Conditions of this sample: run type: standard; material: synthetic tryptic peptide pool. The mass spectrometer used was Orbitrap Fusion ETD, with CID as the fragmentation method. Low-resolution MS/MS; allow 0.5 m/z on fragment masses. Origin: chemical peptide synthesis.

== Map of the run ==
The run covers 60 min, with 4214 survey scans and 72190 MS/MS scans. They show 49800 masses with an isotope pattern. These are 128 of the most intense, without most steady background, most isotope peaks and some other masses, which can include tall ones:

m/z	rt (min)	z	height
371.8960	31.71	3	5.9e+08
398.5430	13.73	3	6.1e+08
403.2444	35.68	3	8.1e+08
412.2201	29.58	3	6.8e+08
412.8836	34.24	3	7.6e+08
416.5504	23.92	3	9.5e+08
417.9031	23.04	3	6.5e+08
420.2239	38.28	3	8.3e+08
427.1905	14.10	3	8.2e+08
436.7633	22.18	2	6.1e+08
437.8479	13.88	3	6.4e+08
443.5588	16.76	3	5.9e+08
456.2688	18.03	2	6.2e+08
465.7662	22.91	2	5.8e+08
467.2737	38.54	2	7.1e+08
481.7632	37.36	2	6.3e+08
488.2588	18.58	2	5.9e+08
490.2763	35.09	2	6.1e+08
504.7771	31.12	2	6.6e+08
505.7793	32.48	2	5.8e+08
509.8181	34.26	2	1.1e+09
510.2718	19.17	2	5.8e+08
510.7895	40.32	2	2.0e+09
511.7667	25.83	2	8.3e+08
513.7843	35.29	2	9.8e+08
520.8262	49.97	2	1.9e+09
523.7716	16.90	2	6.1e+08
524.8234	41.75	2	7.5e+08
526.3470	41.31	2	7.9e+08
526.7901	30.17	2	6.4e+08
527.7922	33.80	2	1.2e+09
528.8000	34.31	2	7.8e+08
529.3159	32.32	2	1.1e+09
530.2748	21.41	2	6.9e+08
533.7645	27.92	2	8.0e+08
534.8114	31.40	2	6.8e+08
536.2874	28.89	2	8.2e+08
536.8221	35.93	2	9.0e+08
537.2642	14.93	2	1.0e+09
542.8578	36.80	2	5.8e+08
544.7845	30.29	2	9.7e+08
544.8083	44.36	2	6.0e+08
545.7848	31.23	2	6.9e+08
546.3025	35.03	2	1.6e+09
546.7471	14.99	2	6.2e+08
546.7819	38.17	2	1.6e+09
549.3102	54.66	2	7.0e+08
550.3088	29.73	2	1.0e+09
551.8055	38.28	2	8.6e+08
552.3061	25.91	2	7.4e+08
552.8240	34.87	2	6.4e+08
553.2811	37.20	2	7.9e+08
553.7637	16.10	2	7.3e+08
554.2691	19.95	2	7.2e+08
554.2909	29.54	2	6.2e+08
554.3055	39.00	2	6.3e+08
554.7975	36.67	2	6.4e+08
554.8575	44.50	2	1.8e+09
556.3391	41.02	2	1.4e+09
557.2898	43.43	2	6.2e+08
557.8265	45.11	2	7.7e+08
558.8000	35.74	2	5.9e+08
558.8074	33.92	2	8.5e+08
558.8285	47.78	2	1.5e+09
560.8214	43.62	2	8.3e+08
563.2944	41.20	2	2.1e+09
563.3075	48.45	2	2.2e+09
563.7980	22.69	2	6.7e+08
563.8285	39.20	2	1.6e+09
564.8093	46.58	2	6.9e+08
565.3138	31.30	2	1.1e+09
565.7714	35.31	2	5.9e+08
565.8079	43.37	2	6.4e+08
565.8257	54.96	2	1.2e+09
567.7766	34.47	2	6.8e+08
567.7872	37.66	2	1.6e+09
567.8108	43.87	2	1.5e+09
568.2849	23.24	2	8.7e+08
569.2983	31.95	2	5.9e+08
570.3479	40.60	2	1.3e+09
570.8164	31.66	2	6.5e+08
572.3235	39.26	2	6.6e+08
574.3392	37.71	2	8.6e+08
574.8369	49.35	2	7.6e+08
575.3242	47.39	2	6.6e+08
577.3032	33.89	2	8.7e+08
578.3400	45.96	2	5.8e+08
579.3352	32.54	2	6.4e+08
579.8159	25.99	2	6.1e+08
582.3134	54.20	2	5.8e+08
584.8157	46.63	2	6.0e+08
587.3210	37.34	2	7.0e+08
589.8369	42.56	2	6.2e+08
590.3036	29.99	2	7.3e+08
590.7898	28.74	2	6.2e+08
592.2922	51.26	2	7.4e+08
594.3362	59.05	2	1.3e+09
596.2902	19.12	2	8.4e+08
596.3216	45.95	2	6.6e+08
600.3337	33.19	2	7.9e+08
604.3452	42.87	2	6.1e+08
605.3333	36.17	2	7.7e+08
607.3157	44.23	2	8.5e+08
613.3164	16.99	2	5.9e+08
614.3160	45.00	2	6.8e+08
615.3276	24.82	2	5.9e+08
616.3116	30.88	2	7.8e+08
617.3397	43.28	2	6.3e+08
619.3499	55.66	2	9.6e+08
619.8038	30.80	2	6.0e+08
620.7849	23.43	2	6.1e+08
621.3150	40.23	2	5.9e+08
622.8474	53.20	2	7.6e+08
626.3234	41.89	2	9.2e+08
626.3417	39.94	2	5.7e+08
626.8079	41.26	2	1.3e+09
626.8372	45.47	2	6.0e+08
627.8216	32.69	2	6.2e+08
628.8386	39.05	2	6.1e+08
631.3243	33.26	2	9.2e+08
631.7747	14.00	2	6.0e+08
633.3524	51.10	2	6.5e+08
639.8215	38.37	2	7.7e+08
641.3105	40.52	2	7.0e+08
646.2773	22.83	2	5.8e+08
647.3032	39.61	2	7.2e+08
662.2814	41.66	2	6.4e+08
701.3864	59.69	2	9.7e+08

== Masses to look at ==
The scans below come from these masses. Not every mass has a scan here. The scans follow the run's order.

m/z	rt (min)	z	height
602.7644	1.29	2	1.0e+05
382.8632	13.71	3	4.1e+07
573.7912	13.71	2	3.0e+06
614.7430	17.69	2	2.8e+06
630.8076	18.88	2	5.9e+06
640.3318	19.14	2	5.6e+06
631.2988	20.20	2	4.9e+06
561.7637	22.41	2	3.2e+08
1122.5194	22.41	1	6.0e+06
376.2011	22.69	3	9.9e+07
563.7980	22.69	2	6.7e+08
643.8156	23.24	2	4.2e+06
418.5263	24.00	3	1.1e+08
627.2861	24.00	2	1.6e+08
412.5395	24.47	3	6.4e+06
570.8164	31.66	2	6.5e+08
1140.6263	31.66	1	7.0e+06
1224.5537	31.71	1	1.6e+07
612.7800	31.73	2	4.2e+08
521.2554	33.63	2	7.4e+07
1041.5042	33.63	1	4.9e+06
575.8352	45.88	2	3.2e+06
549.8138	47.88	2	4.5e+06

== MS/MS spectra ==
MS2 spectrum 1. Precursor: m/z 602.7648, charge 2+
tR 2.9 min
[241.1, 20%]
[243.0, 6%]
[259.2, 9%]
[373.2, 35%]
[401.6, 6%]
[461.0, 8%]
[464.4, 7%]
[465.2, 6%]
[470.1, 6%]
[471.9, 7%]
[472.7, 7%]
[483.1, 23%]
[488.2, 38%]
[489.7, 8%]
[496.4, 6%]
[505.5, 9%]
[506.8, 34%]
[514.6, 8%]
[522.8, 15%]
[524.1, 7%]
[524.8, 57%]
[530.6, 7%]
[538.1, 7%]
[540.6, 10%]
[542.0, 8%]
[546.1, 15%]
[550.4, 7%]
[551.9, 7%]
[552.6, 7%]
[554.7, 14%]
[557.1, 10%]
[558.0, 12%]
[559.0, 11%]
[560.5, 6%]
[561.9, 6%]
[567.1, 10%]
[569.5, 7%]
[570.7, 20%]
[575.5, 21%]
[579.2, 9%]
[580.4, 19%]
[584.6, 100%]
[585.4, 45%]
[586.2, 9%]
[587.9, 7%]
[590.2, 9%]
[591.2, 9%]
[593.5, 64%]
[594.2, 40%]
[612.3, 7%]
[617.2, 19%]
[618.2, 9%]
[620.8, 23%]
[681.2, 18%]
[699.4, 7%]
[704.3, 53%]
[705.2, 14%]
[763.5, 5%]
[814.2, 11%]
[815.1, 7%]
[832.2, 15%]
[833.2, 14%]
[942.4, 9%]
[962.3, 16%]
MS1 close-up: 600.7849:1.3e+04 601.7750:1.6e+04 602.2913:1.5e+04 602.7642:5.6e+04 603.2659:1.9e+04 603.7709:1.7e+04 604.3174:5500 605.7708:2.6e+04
Peptide call: ELEESEDPEK (confidence 0.99)
Peaks accounted for:
- y3, 373.2
- y4, 488.2
- y5, 617.2
- y6, 704.3
- y8, 962.3
- b2, 243.0
- b7, 832.2
- y2-NH3, 259.2
- y4-H2O, 470.1
- b4-H2O, 483.1
- b6-H2O, 699.4
- b7-H2O, 814.2
- prec-H2O²⁺, 593.5
- y5 isotope, 618.2
- y6 isotope, 705.2

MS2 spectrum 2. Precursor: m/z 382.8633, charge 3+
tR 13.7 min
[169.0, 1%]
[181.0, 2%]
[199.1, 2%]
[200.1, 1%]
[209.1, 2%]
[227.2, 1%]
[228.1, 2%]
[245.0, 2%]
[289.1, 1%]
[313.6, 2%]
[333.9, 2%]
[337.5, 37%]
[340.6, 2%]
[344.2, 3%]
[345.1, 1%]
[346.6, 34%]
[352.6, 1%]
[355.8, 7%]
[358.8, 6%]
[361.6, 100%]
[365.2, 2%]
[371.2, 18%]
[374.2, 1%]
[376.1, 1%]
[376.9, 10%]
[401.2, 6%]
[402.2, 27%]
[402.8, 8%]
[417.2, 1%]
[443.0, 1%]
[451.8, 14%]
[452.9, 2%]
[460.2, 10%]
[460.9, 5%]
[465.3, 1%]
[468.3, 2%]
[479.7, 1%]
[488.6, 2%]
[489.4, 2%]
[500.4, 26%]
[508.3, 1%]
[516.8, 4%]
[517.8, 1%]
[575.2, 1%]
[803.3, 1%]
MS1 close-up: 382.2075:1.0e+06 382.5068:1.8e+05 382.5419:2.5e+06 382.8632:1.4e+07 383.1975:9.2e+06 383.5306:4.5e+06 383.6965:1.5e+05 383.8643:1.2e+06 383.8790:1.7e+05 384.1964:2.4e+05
Peptide call: M(+15.99)PVPMSAKNR (confidence 0.98)
Peaks accounted for:
- y7²⁺, 402.2
- y8²⁺, 451.8
- y9²⁺, 500.4
- y9³⁺, 333.9
- b2, 245.0
- b3, 344.2
- prec-H2O³⁺, 376.9

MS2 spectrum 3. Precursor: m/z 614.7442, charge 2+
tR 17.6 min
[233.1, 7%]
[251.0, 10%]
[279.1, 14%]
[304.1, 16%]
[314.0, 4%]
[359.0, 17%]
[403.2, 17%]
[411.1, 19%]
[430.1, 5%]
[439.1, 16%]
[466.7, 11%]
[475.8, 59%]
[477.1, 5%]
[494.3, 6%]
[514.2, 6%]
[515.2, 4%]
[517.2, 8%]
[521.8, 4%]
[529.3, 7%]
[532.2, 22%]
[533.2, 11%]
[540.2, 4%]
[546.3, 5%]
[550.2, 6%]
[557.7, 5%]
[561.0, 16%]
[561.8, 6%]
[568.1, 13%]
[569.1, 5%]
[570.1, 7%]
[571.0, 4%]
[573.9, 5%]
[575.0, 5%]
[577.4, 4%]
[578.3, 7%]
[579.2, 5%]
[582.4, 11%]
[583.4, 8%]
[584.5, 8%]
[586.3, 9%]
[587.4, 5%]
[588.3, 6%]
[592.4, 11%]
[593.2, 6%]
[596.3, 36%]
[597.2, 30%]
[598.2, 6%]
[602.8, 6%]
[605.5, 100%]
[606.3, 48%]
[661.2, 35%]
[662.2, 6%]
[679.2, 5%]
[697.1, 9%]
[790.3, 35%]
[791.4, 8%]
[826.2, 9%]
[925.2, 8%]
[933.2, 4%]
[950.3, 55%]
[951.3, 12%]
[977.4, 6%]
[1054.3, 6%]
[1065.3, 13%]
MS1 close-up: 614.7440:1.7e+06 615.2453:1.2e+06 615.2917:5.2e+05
Peptide call: YDC(+57.02)EEEVER (confidence 0.99)
Peaks accounted for:
- y2, 304.1
- y3, 403.2
- y4, 532.2
- y5, 661.2
- y6, 790.3
- y7, 950.3
- y7²⁺, 475.8
- y8, 1065.3
- b2, 279.1
- b3, 439.1
- b4, 568.1
- b5, 697.1
- b6, 826.2
- b7, 925.2
- b8, 1054.3
- y4-H2O, 514.2
- y7-NH3, 933.2
- y7-H2O²⁺, 466.7
- b4-H2O, 550.2
- b5-H2O, 679.2
- a2, 251.0
- a3, 411.1
- prec-H2O²⁺, 605.5
- b4 isotope, 569.1
- y5 isotope, 662.2
- y6 isotope, 791.4
- y7 isotope, 951.3

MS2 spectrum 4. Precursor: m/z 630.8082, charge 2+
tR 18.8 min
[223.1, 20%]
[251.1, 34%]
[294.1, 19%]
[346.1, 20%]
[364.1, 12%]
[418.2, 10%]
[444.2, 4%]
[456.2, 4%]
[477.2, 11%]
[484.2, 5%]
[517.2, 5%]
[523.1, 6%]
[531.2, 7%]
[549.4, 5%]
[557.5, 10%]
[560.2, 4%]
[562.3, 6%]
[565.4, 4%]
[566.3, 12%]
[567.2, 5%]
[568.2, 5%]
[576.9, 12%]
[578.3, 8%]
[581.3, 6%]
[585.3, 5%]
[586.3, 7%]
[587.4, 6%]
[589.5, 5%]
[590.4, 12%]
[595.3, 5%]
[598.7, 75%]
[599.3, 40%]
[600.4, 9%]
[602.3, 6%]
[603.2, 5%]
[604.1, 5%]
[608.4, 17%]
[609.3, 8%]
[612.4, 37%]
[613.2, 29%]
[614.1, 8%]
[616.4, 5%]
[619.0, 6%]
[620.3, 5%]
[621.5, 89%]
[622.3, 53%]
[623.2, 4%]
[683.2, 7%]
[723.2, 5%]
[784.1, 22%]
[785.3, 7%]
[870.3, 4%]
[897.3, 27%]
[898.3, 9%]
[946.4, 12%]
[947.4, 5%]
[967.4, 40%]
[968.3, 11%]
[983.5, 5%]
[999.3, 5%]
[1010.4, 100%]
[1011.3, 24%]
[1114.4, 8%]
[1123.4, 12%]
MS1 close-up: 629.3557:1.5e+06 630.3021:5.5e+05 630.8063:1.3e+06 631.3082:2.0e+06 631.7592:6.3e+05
Peptide call: HIIITC(+57.02)NDM(+15.99)K (confidence 0.99)
Peaks accounted for:
- y2, 294.1
- y4, 523.1
- y5, 683.2
- y6, 784.1
- y7, 897.3
- y8, 1010.4
- y9, 1123.4
- y9²⁺, 562.3
- b2, 251.1
- b3, 364.1
- b4, 477.2
- b5, 578.3
- b8, 967.4
- b9, 1114.4
- b3-H2O, 346.1
- b5-H2O, 560.2
- a2, 223.1
- prec-H2O²⁺, 621.5
- y6 isotope, 785.3
- y7 isotope, 898.3
- b8 isotope, 968.3
- y8 isotope, 1011.3

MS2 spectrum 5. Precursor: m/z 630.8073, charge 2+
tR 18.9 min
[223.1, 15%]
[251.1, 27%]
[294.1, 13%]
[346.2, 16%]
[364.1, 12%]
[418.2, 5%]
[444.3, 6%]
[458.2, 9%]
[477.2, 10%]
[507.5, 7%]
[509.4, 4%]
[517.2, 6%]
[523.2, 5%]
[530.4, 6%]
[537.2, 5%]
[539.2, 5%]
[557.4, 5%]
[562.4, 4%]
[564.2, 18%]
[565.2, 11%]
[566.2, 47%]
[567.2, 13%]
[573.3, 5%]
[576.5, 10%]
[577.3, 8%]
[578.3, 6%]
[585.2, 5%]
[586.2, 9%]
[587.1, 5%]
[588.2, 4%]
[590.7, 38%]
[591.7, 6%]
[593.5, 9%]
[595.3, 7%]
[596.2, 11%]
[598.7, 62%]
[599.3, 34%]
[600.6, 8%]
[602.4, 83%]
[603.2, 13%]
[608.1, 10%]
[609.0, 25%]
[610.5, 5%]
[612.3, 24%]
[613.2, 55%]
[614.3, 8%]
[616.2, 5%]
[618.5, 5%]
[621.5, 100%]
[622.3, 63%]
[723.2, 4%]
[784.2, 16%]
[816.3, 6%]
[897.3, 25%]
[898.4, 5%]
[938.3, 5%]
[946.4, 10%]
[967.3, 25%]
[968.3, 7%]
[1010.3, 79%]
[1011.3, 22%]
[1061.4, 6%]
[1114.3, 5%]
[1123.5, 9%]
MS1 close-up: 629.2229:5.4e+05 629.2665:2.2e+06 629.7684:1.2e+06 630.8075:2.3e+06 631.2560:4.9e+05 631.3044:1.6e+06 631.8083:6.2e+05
The same precursor as scan 4 and at about the same time. Recurring here: scan 4's b9, y2, y4, y6, y7, y8, y9 and y9²⁺.
Peptide call: HIIITC(+57.02)NDM(+15.99)K (confidence 0.99)
Peaks accounted for:
- y2, 294.1
- y4, 523.2
- y6, 784.2
- y7, 897.3
- y8, 1010.3
- y9, 1123.5
- y9²⁺, 562.4
- b2, 251.1
- b3, 364.1
- b4, 477.2
- b5, 578.3
- b8, 967.3
- b9, 1114.3
- b3-H2O, 346.2
- a2, 223.1
- prec-H2O²⁺, 621.5
- y7 isotope, 898.4
- b8 isotope, 968.3
- y8 isotope, 1011.3

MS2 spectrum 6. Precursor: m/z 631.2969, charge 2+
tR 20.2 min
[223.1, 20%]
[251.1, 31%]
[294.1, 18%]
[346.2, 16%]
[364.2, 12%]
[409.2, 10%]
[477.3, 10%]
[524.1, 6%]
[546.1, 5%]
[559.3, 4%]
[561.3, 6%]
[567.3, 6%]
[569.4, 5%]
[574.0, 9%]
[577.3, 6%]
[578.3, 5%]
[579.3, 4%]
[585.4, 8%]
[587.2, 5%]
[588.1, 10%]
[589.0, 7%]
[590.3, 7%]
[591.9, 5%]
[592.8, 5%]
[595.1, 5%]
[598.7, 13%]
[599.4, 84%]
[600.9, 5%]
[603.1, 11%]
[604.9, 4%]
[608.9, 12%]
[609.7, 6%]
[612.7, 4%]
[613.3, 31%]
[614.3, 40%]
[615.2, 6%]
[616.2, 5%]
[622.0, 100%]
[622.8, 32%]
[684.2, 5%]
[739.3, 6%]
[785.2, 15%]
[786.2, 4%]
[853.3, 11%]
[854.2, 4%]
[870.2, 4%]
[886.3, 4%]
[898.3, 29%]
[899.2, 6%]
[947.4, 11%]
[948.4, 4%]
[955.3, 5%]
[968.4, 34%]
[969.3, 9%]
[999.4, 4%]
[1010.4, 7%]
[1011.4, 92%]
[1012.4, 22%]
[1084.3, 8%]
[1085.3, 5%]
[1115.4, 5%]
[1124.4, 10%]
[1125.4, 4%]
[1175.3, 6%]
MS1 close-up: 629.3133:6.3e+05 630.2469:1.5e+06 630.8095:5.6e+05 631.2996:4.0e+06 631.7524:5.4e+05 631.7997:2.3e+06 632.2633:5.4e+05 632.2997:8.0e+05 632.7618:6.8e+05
Relative to scan 4, the neutral mass is about 0.98 Da heavier. Shared peaks include scan 4's b2, b3, b4, b5 and y2.
Peptide call: HIIITC(+57.02)N(+0.98)DM(+15.99)K (confidence 0.98)
Peaks accounted for:
- y2, 294.1
- y3, 409.2
- y4, 524.1
- y5, 684.2
- y6, 785.2
- y7, 898.3
- y8, 1011.4
- y9, 1124.4
- b2, 251.1
- b3, 364.2
- b4, 477.3
- b5, 578.3
- b7, 853.3
- b8, 968.4
- b9, 1115.4
- b3-H2O, 346.2
- a2, 223.1
- prec-H2O²⁺, 622.0
- y6 isotope, 786.2
- b7 isotope, 854.2
- y7 isotope, 899.2
- b8 isotope, 969.3
- y8 isotope, 1012.4
- y9 isotope, 1125.4

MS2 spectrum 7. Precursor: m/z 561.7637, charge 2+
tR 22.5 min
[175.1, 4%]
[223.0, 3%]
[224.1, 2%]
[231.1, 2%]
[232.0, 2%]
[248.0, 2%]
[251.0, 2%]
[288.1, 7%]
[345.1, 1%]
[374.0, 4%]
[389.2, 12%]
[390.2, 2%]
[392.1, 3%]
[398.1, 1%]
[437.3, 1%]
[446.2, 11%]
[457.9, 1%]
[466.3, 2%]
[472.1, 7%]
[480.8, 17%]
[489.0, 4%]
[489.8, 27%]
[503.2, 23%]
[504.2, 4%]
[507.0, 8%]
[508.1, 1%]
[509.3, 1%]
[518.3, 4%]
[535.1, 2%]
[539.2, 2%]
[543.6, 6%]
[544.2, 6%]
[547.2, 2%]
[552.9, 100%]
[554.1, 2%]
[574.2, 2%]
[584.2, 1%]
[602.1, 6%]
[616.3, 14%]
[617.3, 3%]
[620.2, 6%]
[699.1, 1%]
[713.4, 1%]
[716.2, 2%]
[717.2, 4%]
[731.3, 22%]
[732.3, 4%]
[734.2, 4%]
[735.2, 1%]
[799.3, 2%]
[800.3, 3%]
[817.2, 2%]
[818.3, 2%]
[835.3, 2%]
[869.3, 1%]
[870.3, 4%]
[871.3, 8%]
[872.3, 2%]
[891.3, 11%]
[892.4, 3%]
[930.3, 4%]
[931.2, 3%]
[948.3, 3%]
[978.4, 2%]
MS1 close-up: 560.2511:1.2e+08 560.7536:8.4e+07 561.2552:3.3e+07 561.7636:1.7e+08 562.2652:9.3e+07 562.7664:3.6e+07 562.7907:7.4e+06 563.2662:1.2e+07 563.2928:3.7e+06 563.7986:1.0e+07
Peptide call: SGSC(+57.02)DLNTLR (confidence 0.99)
Peaks accounted for:
- y1, 175.1
- y2, 288.1
- y3, 389.2
- y4, 503.2
- y5, 616.3
- y6, 731.3
- y7, 891.3
- y7²⁺, 446.2
- y8²⁺, 489.8
- y9²⁺, 518.3
- b3, 232.0
- b4, 392.1
- b5, 507.0
- b6, 620.2
- b7, 734.2
- b8, 835.3
- b9, 948.3
- y8-H2O²⁺, 480.8
- b4-H2O, 374.0
- b5-H2O, 489.0
- b6-H2O, 602.1
- b7-NH3, 717.2
- b8-H2O, 817.2
- b8-NH3, 818.3
- b9-H2O, 930.3
- prec-H2O²⁺, 552.9
- y3 isotope, 390.2
- y4 isotope, 504.2
- b5 isotope, 508.1
- y5 isotope, 617.3
- y6 isotope, 732.3
- b7 isotope, 735.2
- y7 isotope, 892.4

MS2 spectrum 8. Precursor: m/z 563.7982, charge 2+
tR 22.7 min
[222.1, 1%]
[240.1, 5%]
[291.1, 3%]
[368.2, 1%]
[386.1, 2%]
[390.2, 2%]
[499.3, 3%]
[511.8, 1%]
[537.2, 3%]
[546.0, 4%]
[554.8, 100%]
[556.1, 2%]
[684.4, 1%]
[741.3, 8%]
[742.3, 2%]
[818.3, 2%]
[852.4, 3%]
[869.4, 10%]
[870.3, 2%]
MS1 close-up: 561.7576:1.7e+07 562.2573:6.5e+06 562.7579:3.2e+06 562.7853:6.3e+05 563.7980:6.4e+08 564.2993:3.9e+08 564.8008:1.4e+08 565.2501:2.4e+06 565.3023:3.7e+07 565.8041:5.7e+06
Peptide call: EKQGFFVSGK (confidence 0.99)
Peaks accounted for:
- y3, 291.1
- y4, 390.2
- y5, 537.2
- y7, 741.3
- y8, 869.4
- y9²⁺, 499.3
- b3, 386.1
- y8-NH3, 852.4
- b2-H2O, 240.1
- b3-H2O, 368.2
- b7-H2O, 818.3
- prec-H2O²⁺, 554.8
- y7 isotope, 742.3
- y8 isotope, 870.3

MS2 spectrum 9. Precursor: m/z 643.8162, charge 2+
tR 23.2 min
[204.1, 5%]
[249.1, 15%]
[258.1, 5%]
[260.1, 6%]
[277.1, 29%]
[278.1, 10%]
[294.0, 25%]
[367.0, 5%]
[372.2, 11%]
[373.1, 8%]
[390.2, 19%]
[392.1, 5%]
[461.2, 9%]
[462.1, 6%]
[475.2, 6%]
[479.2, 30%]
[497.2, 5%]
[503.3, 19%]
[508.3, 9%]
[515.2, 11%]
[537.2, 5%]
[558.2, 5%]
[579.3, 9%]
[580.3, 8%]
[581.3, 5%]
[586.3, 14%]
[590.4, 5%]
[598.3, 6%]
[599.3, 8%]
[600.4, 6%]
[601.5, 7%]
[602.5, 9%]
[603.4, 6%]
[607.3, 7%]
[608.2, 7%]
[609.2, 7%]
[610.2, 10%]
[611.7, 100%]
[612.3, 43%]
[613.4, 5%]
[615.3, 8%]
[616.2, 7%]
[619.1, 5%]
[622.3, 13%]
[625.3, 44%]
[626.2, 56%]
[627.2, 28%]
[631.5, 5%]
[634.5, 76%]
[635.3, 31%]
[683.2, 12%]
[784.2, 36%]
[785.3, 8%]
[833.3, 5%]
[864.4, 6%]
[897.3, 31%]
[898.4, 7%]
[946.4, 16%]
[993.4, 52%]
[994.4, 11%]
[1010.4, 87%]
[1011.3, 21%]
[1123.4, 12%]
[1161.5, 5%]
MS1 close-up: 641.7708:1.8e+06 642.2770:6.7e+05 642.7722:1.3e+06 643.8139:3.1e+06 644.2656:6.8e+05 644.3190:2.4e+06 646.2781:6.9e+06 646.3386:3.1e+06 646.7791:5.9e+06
Relative to scan 4, the neutral mass is about 26.02 Da heavier. The peaks in common include scan 4's y2, y5, y6, y7, y8 and y9. Moved by the same mass: scan 4's b2 to 277.1, b3 to 390.2, b4 to 503.3, b8 to 993.4.
Peptide call: (+26.02)-HIIITC(+57.02)NDM(+15.99)K (confidence 0.80)
Peaks accounted for:
- y2, 294.0
- y5, 683.2
- y6, 784.2
- y7, 897.3
- y8, 1010.4
- y9, 1123.4
- b2, 277.1
- b3, 390.2
- b4, 503.3
- b8, 993.4
- y3-NH3, 392.1
- b2-NH3, 260.1
- b3-H2O, 372.2
- b5-H2O, 586.3
- a2, 249.1
- a4, 475.2
- prec-H2O²⁺, 634.5
- y6 isotope, 785.3
- y7 isotope, 898.4
- b8 isotope, 994.4
- y8 isotope, 1011.3

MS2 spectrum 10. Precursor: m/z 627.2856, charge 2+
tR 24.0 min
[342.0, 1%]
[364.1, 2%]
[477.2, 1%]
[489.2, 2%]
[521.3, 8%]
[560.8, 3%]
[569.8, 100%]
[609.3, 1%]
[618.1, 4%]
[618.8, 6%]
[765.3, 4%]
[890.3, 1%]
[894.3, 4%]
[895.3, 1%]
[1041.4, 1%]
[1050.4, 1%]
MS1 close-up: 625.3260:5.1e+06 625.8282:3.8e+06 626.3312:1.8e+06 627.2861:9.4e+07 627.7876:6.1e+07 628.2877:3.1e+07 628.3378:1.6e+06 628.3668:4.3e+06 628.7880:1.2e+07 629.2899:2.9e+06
Peptide call: DPFEC(+57.02)KIC(+57.02)GK (confidence 0.99)
Peaks accounted for:
- y3, 364.1
- y4, 477.2
- y6, 765.3
- y7, 894.3
- y8²⁺, 521.3
- y9²⁺, 569.8
- b4, 489.2
- b7, 890.3
- b8, 1050.4
- y9-H2O²⁺, 560.8
- b3-H2O, 342.0
- prec-H2O²⁺, 618.1
- y7 isotope, 895.3

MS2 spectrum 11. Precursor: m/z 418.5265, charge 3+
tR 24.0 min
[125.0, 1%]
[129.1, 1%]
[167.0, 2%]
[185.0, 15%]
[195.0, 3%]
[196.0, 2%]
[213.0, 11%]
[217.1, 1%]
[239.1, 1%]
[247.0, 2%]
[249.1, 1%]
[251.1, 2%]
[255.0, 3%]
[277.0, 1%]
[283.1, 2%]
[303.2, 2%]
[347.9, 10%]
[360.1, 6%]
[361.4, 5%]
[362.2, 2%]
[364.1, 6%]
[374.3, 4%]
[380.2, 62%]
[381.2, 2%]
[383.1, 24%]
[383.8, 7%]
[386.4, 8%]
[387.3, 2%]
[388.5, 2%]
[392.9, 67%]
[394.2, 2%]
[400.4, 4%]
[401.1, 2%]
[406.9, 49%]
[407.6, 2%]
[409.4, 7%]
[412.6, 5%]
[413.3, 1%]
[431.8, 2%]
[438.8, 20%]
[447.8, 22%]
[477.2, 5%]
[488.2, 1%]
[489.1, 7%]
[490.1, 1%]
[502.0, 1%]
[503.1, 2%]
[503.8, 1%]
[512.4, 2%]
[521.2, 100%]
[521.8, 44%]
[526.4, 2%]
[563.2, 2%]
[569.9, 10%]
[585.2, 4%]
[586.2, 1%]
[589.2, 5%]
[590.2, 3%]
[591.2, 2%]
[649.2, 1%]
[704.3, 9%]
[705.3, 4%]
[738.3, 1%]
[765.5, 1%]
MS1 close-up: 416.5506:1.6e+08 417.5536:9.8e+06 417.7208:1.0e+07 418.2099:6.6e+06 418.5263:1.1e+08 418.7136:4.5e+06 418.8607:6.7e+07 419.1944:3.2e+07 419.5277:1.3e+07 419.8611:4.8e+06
Same neutral mass as scan 10, in a different charge state and at about the same time. Shared peaks include that scan's b4, y3, y4, y8²⁺ and y9²⁺.
Peptide call: DPFEC(+57.02)KIC(+57.02)GK (confidence 0.99)
Peaks accounted for:
- y3, 364.1
- y4, 477.2
- y5²⁺, 303.2
- y6²⁺, 383.1
- y7²⁺, 447.8
- y8²⁺, 521.2
- y8³⁺, 347.9
- y9²⁺, 569.9
- b2, 213.0
- b3, 360.1
- b4, 489.1
- y7-H2O²⁺, 438.8
- b2-H2O, 195.0
- a2, 185.0
- y9³⁺ or b6-H2O²⁺, 380.2
- b4 isotope, 490.1

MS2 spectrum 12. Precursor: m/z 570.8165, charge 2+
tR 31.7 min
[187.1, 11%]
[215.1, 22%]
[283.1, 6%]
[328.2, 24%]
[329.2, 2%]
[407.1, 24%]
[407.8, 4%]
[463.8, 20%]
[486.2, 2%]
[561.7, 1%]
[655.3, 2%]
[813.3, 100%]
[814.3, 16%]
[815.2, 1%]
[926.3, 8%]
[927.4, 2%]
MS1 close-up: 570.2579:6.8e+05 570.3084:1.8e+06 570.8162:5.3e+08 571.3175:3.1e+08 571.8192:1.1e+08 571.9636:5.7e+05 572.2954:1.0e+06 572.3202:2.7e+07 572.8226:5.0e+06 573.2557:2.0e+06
Peptide call: TLIPTEPVDR (confidence 0.90)
Peaks accounted for:
- y4, 486.2
- y7, 813.3
- y8, 926.3
- y8²⁺, 463.8
- b2, 215.1
- b3, 328.2
- b6, 655.3
- a2, 187.1
- b4-H2O or y7²⁺, 407.1
- y7 isotope, 814.3
- y8 isotope, 927.4

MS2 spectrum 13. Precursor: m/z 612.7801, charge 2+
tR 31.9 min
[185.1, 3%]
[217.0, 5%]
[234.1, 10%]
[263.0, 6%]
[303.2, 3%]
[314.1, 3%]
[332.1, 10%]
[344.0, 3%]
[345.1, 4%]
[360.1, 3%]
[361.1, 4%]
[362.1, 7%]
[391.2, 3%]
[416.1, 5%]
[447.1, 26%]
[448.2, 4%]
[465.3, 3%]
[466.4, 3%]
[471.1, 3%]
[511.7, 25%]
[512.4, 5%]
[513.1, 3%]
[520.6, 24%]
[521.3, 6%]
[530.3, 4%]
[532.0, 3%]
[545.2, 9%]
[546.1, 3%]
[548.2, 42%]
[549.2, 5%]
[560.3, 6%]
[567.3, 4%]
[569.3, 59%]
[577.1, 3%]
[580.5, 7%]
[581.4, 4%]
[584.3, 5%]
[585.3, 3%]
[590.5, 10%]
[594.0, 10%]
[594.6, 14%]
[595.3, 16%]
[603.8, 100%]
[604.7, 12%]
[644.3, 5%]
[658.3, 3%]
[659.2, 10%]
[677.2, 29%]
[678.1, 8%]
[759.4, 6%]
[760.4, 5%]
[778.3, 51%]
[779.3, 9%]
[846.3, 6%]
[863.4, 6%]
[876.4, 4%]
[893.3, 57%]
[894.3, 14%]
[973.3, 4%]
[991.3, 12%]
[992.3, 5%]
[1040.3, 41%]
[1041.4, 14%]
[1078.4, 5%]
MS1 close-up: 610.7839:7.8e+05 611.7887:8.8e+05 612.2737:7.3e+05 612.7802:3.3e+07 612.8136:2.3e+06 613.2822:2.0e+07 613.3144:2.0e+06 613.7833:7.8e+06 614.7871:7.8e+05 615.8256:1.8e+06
Peptide call: SPFDTEWQSK (confidence 0.99)
Peaks accounted for:
- y2, 234.1
- y3, 362.1
- y4, 548.2
- y6, 778.3
- y7, 893.3
- y8, 1040.3
- y8²⁺, 520.6
- y9²⁺, 569.3
- b2, 185.1
- b3, 332.1
- b4, 447.1
- b7, 863.4
- b8, 991.3
- b9, 1078.4
- y2-NH3, 217.0
- y3-H2O, 344.0
- y3-NH3, 345.1
- y8-H2O²⁺, 511.7
- b3-H2O, 314.1
- b8-H2O, 973.3
- b6-H2O or y5-H2O, 659.2
- b6 or y5, 677.2
- prec-H2O²⁺, 603.8
- b4 isotope, 448.2
- y4 isotope, 549.2
- y6 isotope, 779.3
- y7 isotope, 894.3
- b8 isotope, 992.3
- y8 isotope, 1041.4

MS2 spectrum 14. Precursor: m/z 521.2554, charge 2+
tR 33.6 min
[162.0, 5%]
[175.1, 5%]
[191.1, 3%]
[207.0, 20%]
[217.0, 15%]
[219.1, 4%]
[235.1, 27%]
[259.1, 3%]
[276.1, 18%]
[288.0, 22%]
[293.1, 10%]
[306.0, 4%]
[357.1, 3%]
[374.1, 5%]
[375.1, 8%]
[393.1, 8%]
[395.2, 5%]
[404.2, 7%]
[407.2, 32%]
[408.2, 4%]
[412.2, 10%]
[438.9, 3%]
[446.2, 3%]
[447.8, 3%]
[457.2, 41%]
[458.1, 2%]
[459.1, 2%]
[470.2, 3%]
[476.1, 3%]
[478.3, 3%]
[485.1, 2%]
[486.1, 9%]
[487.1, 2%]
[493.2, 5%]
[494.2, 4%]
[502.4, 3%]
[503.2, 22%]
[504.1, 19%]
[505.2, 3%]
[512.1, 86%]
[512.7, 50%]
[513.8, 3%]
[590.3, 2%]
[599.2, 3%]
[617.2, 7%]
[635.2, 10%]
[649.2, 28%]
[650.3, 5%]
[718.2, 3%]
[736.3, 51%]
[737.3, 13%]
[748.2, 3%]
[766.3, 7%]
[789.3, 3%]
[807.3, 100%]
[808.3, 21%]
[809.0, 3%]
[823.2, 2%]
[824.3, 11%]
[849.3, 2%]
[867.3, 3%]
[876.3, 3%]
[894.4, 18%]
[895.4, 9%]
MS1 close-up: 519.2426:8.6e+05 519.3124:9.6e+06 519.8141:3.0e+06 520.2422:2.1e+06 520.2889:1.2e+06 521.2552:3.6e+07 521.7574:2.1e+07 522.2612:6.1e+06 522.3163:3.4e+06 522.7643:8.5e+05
Peptide call: FSASELMTR (confidence 0.99)
Peaks accounted for:
- y1, 175.1
- y2, 276.1
- y3, 407.2
- y5, 649.2
- y6, 736.3
- y7, 807.3
- y7²⁺, 404.2
- y8, 894.4
- b2, 235.1
- b3, 306.0
- b4, 393.1
- b6, 635.2
- b7, 766.3
- b8, 867.3
- y2-NH3, 259.1
- y4-NH3, 503.2
- y6-H2O, 718.2
- y7-H2O, 789.3
- y8-H2O, 876.3
- b2-H2O, 217.0
- b3-H2O, 288.0
- b4-H2O, 375.1
- b6-H2O, 617.2
- b7-H2O, 748.2
- b8-H2O, 849.3
- a2, 207.0
- prec-H2O²⁺, 512.1
- y3 isotope, 408.2
- y5 isotope, 650.3
- y6 isotope, 737.3
- y7 isotope, 808.3
- y8 isotope, 895.4

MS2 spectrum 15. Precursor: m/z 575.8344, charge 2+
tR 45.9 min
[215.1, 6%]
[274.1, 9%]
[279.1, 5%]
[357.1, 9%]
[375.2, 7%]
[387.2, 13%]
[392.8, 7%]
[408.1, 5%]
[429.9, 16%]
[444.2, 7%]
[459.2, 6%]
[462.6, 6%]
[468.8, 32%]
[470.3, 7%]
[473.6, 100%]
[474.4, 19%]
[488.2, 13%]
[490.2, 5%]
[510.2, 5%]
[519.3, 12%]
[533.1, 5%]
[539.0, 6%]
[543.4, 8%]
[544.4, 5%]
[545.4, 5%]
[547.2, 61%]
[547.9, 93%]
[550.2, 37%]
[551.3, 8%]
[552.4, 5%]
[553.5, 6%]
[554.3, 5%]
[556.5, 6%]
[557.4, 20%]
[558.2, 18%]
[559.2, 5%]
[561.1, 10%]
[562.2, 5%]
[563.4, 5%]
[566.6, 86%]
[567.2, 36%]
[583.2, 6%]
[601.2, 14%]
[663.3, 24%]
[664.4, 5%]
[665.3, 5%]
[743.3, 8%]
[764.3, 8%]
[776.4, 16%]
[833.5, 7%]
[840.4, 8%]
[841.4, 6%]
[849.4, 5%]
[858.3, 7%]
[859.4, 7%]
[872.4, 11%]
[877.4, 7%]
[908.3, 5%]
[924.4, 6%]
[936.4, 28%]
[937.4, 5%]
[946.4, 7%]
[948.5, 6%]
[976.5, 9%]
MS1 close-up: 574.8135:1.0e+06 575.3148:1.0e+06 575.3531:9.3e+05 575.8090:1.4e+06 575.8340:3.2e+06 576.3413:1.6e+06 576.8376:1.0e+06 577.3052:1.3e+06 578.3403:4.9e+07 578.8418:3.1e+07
Peptide call: LTC(+57.02)LLYIVR (confidence 0.99)
Peaks accounted for:
- y2, 274.1
- y3, 387.2
- y4, 550.2
- y5, 663.3
- y6, 776.4
- y7, 936.4
- y7²⁺, 468.8
- y8²⁺, 519.3
- b2, 215.1
- b3, 375.2
- b4, 488.2
- b5, 601.2
- b6, 764.3
- b7, 877.4
- b8, 976.5
- b3-H2O, 357.1
- b5-H2O, 583.2
- a7, 849.4
- a8, 948.5
- prec-H2O²⁺, 566.6
- y4 isotope, 551.3
- y5 isotope, 664.4
- y7 isotope, 937.4

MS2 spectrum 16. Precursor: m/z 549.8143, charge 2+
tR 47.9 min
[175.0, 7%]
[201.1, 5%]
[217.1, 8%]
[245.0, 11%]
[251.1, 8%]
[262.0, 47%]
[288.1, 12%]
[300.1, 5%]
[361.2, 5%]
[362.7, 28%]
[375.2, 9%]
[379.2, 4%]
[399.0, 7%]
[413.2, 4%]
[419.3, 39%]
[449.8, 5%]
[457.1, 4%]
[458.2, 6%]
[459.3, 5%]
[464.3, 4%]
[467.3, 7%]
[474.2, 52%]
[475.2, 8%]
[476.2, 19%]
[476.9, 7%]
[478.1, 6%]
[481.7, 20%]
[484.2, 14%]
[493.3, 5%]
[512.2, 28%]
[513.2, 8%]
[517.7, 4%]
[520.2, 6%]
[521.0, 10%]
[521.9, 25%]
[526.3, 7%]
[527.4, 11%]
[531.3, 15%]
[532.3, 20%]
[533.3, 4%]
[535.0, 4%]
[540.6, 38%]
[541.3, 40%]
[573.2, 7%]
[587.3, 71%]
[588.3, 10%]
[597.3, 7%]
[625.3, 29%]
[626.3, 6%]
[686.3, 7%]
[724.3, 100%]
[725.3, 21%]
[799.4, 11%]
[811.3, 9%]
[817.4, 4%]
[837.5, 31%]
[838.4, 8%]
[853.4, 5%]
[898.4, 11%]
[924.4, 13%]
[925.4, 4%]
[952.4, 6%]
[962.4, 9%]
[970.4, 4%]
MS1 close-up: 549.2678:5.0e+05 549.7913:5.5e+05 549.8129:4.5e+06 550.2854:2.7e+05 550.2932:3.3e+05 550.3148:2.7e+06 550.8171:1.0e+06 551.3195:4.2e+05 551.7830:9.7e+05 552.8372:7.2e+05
Peptide call: FNIHLWLR (confidence 0.99)
Peaks accounted for:
- y1, 175.0
- y2, 288.1
- y3, 474.2
- y4, 587.3
- y5, 724.3
- y5²⁺, 362.7
- y6, 837.5
- y6²⁺, 419.3
- y7²⁺, 476.2
- b2, 262.0
- b3, 375.2
- b4, 512.2
- b5, 625.3
- b6, 811.3
- b7, 924.4
- y3-NH3, 457.1
- b2-NH3, 245.0
- a4, 484.2
- a5, 597.3
- prec-H2O²⁺, 540.6
- y3 isotope, 475.2
- b4 isotope, 513.2
- y4 isotope, 588.3
- b5 isotope, 626.3
- y5 isotope, 725.3
- y6 isotope, 838.4
- b7 isotope, 925.4

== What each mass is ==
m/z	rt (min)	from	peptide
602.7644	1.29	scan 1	ELEESEDPEK
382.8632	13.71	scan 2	M(+15.99)PVPMSAKNR
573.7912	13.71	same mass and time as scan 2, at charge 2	M(+15.99)PVPMSAKNR
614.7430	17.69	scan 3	YDC(+57.02)EEEVER
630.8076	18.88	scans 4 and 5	HIIITC(+57.02)NDM(+15.99)K
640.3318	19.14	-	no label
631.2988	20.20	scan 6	HIIITC(+57.02)N(+0.98)DM(+15.99)K
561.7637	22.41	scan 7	SGSC(+57.02)DLNTLR
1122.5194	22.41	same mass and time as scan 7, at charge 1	SGSC(+57.02)DLNTLR
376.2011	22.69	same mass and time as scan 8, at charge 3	EKQGFFVSGK
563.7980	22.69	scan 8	EKQGFFVSGK
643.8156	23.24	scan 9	(+26.02)-HIIITC(+57.02)NDM(+15.99)K (uncertain)
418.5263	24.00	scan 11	DPFEC(+57.02)KIC(+57.02)GK
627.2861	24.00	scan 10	DPFEC(+57.02)KIC(+57.02)GK
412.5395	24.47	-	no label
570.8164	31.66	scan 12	TLIPTEPVDR
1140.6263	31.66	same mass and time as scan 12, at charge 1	TLIPTEPVDR
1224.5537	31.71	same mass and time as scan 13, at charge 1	SPFDTEWQSK
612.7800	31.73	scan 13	SPFDTEWQSK
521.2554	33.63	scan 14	FSASELMTR
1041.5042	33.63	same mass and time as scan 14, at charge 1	FSASELMTR
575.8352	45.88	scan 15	LTC(+57.02)LLYIVR
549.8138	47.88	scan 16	FNIHLWLR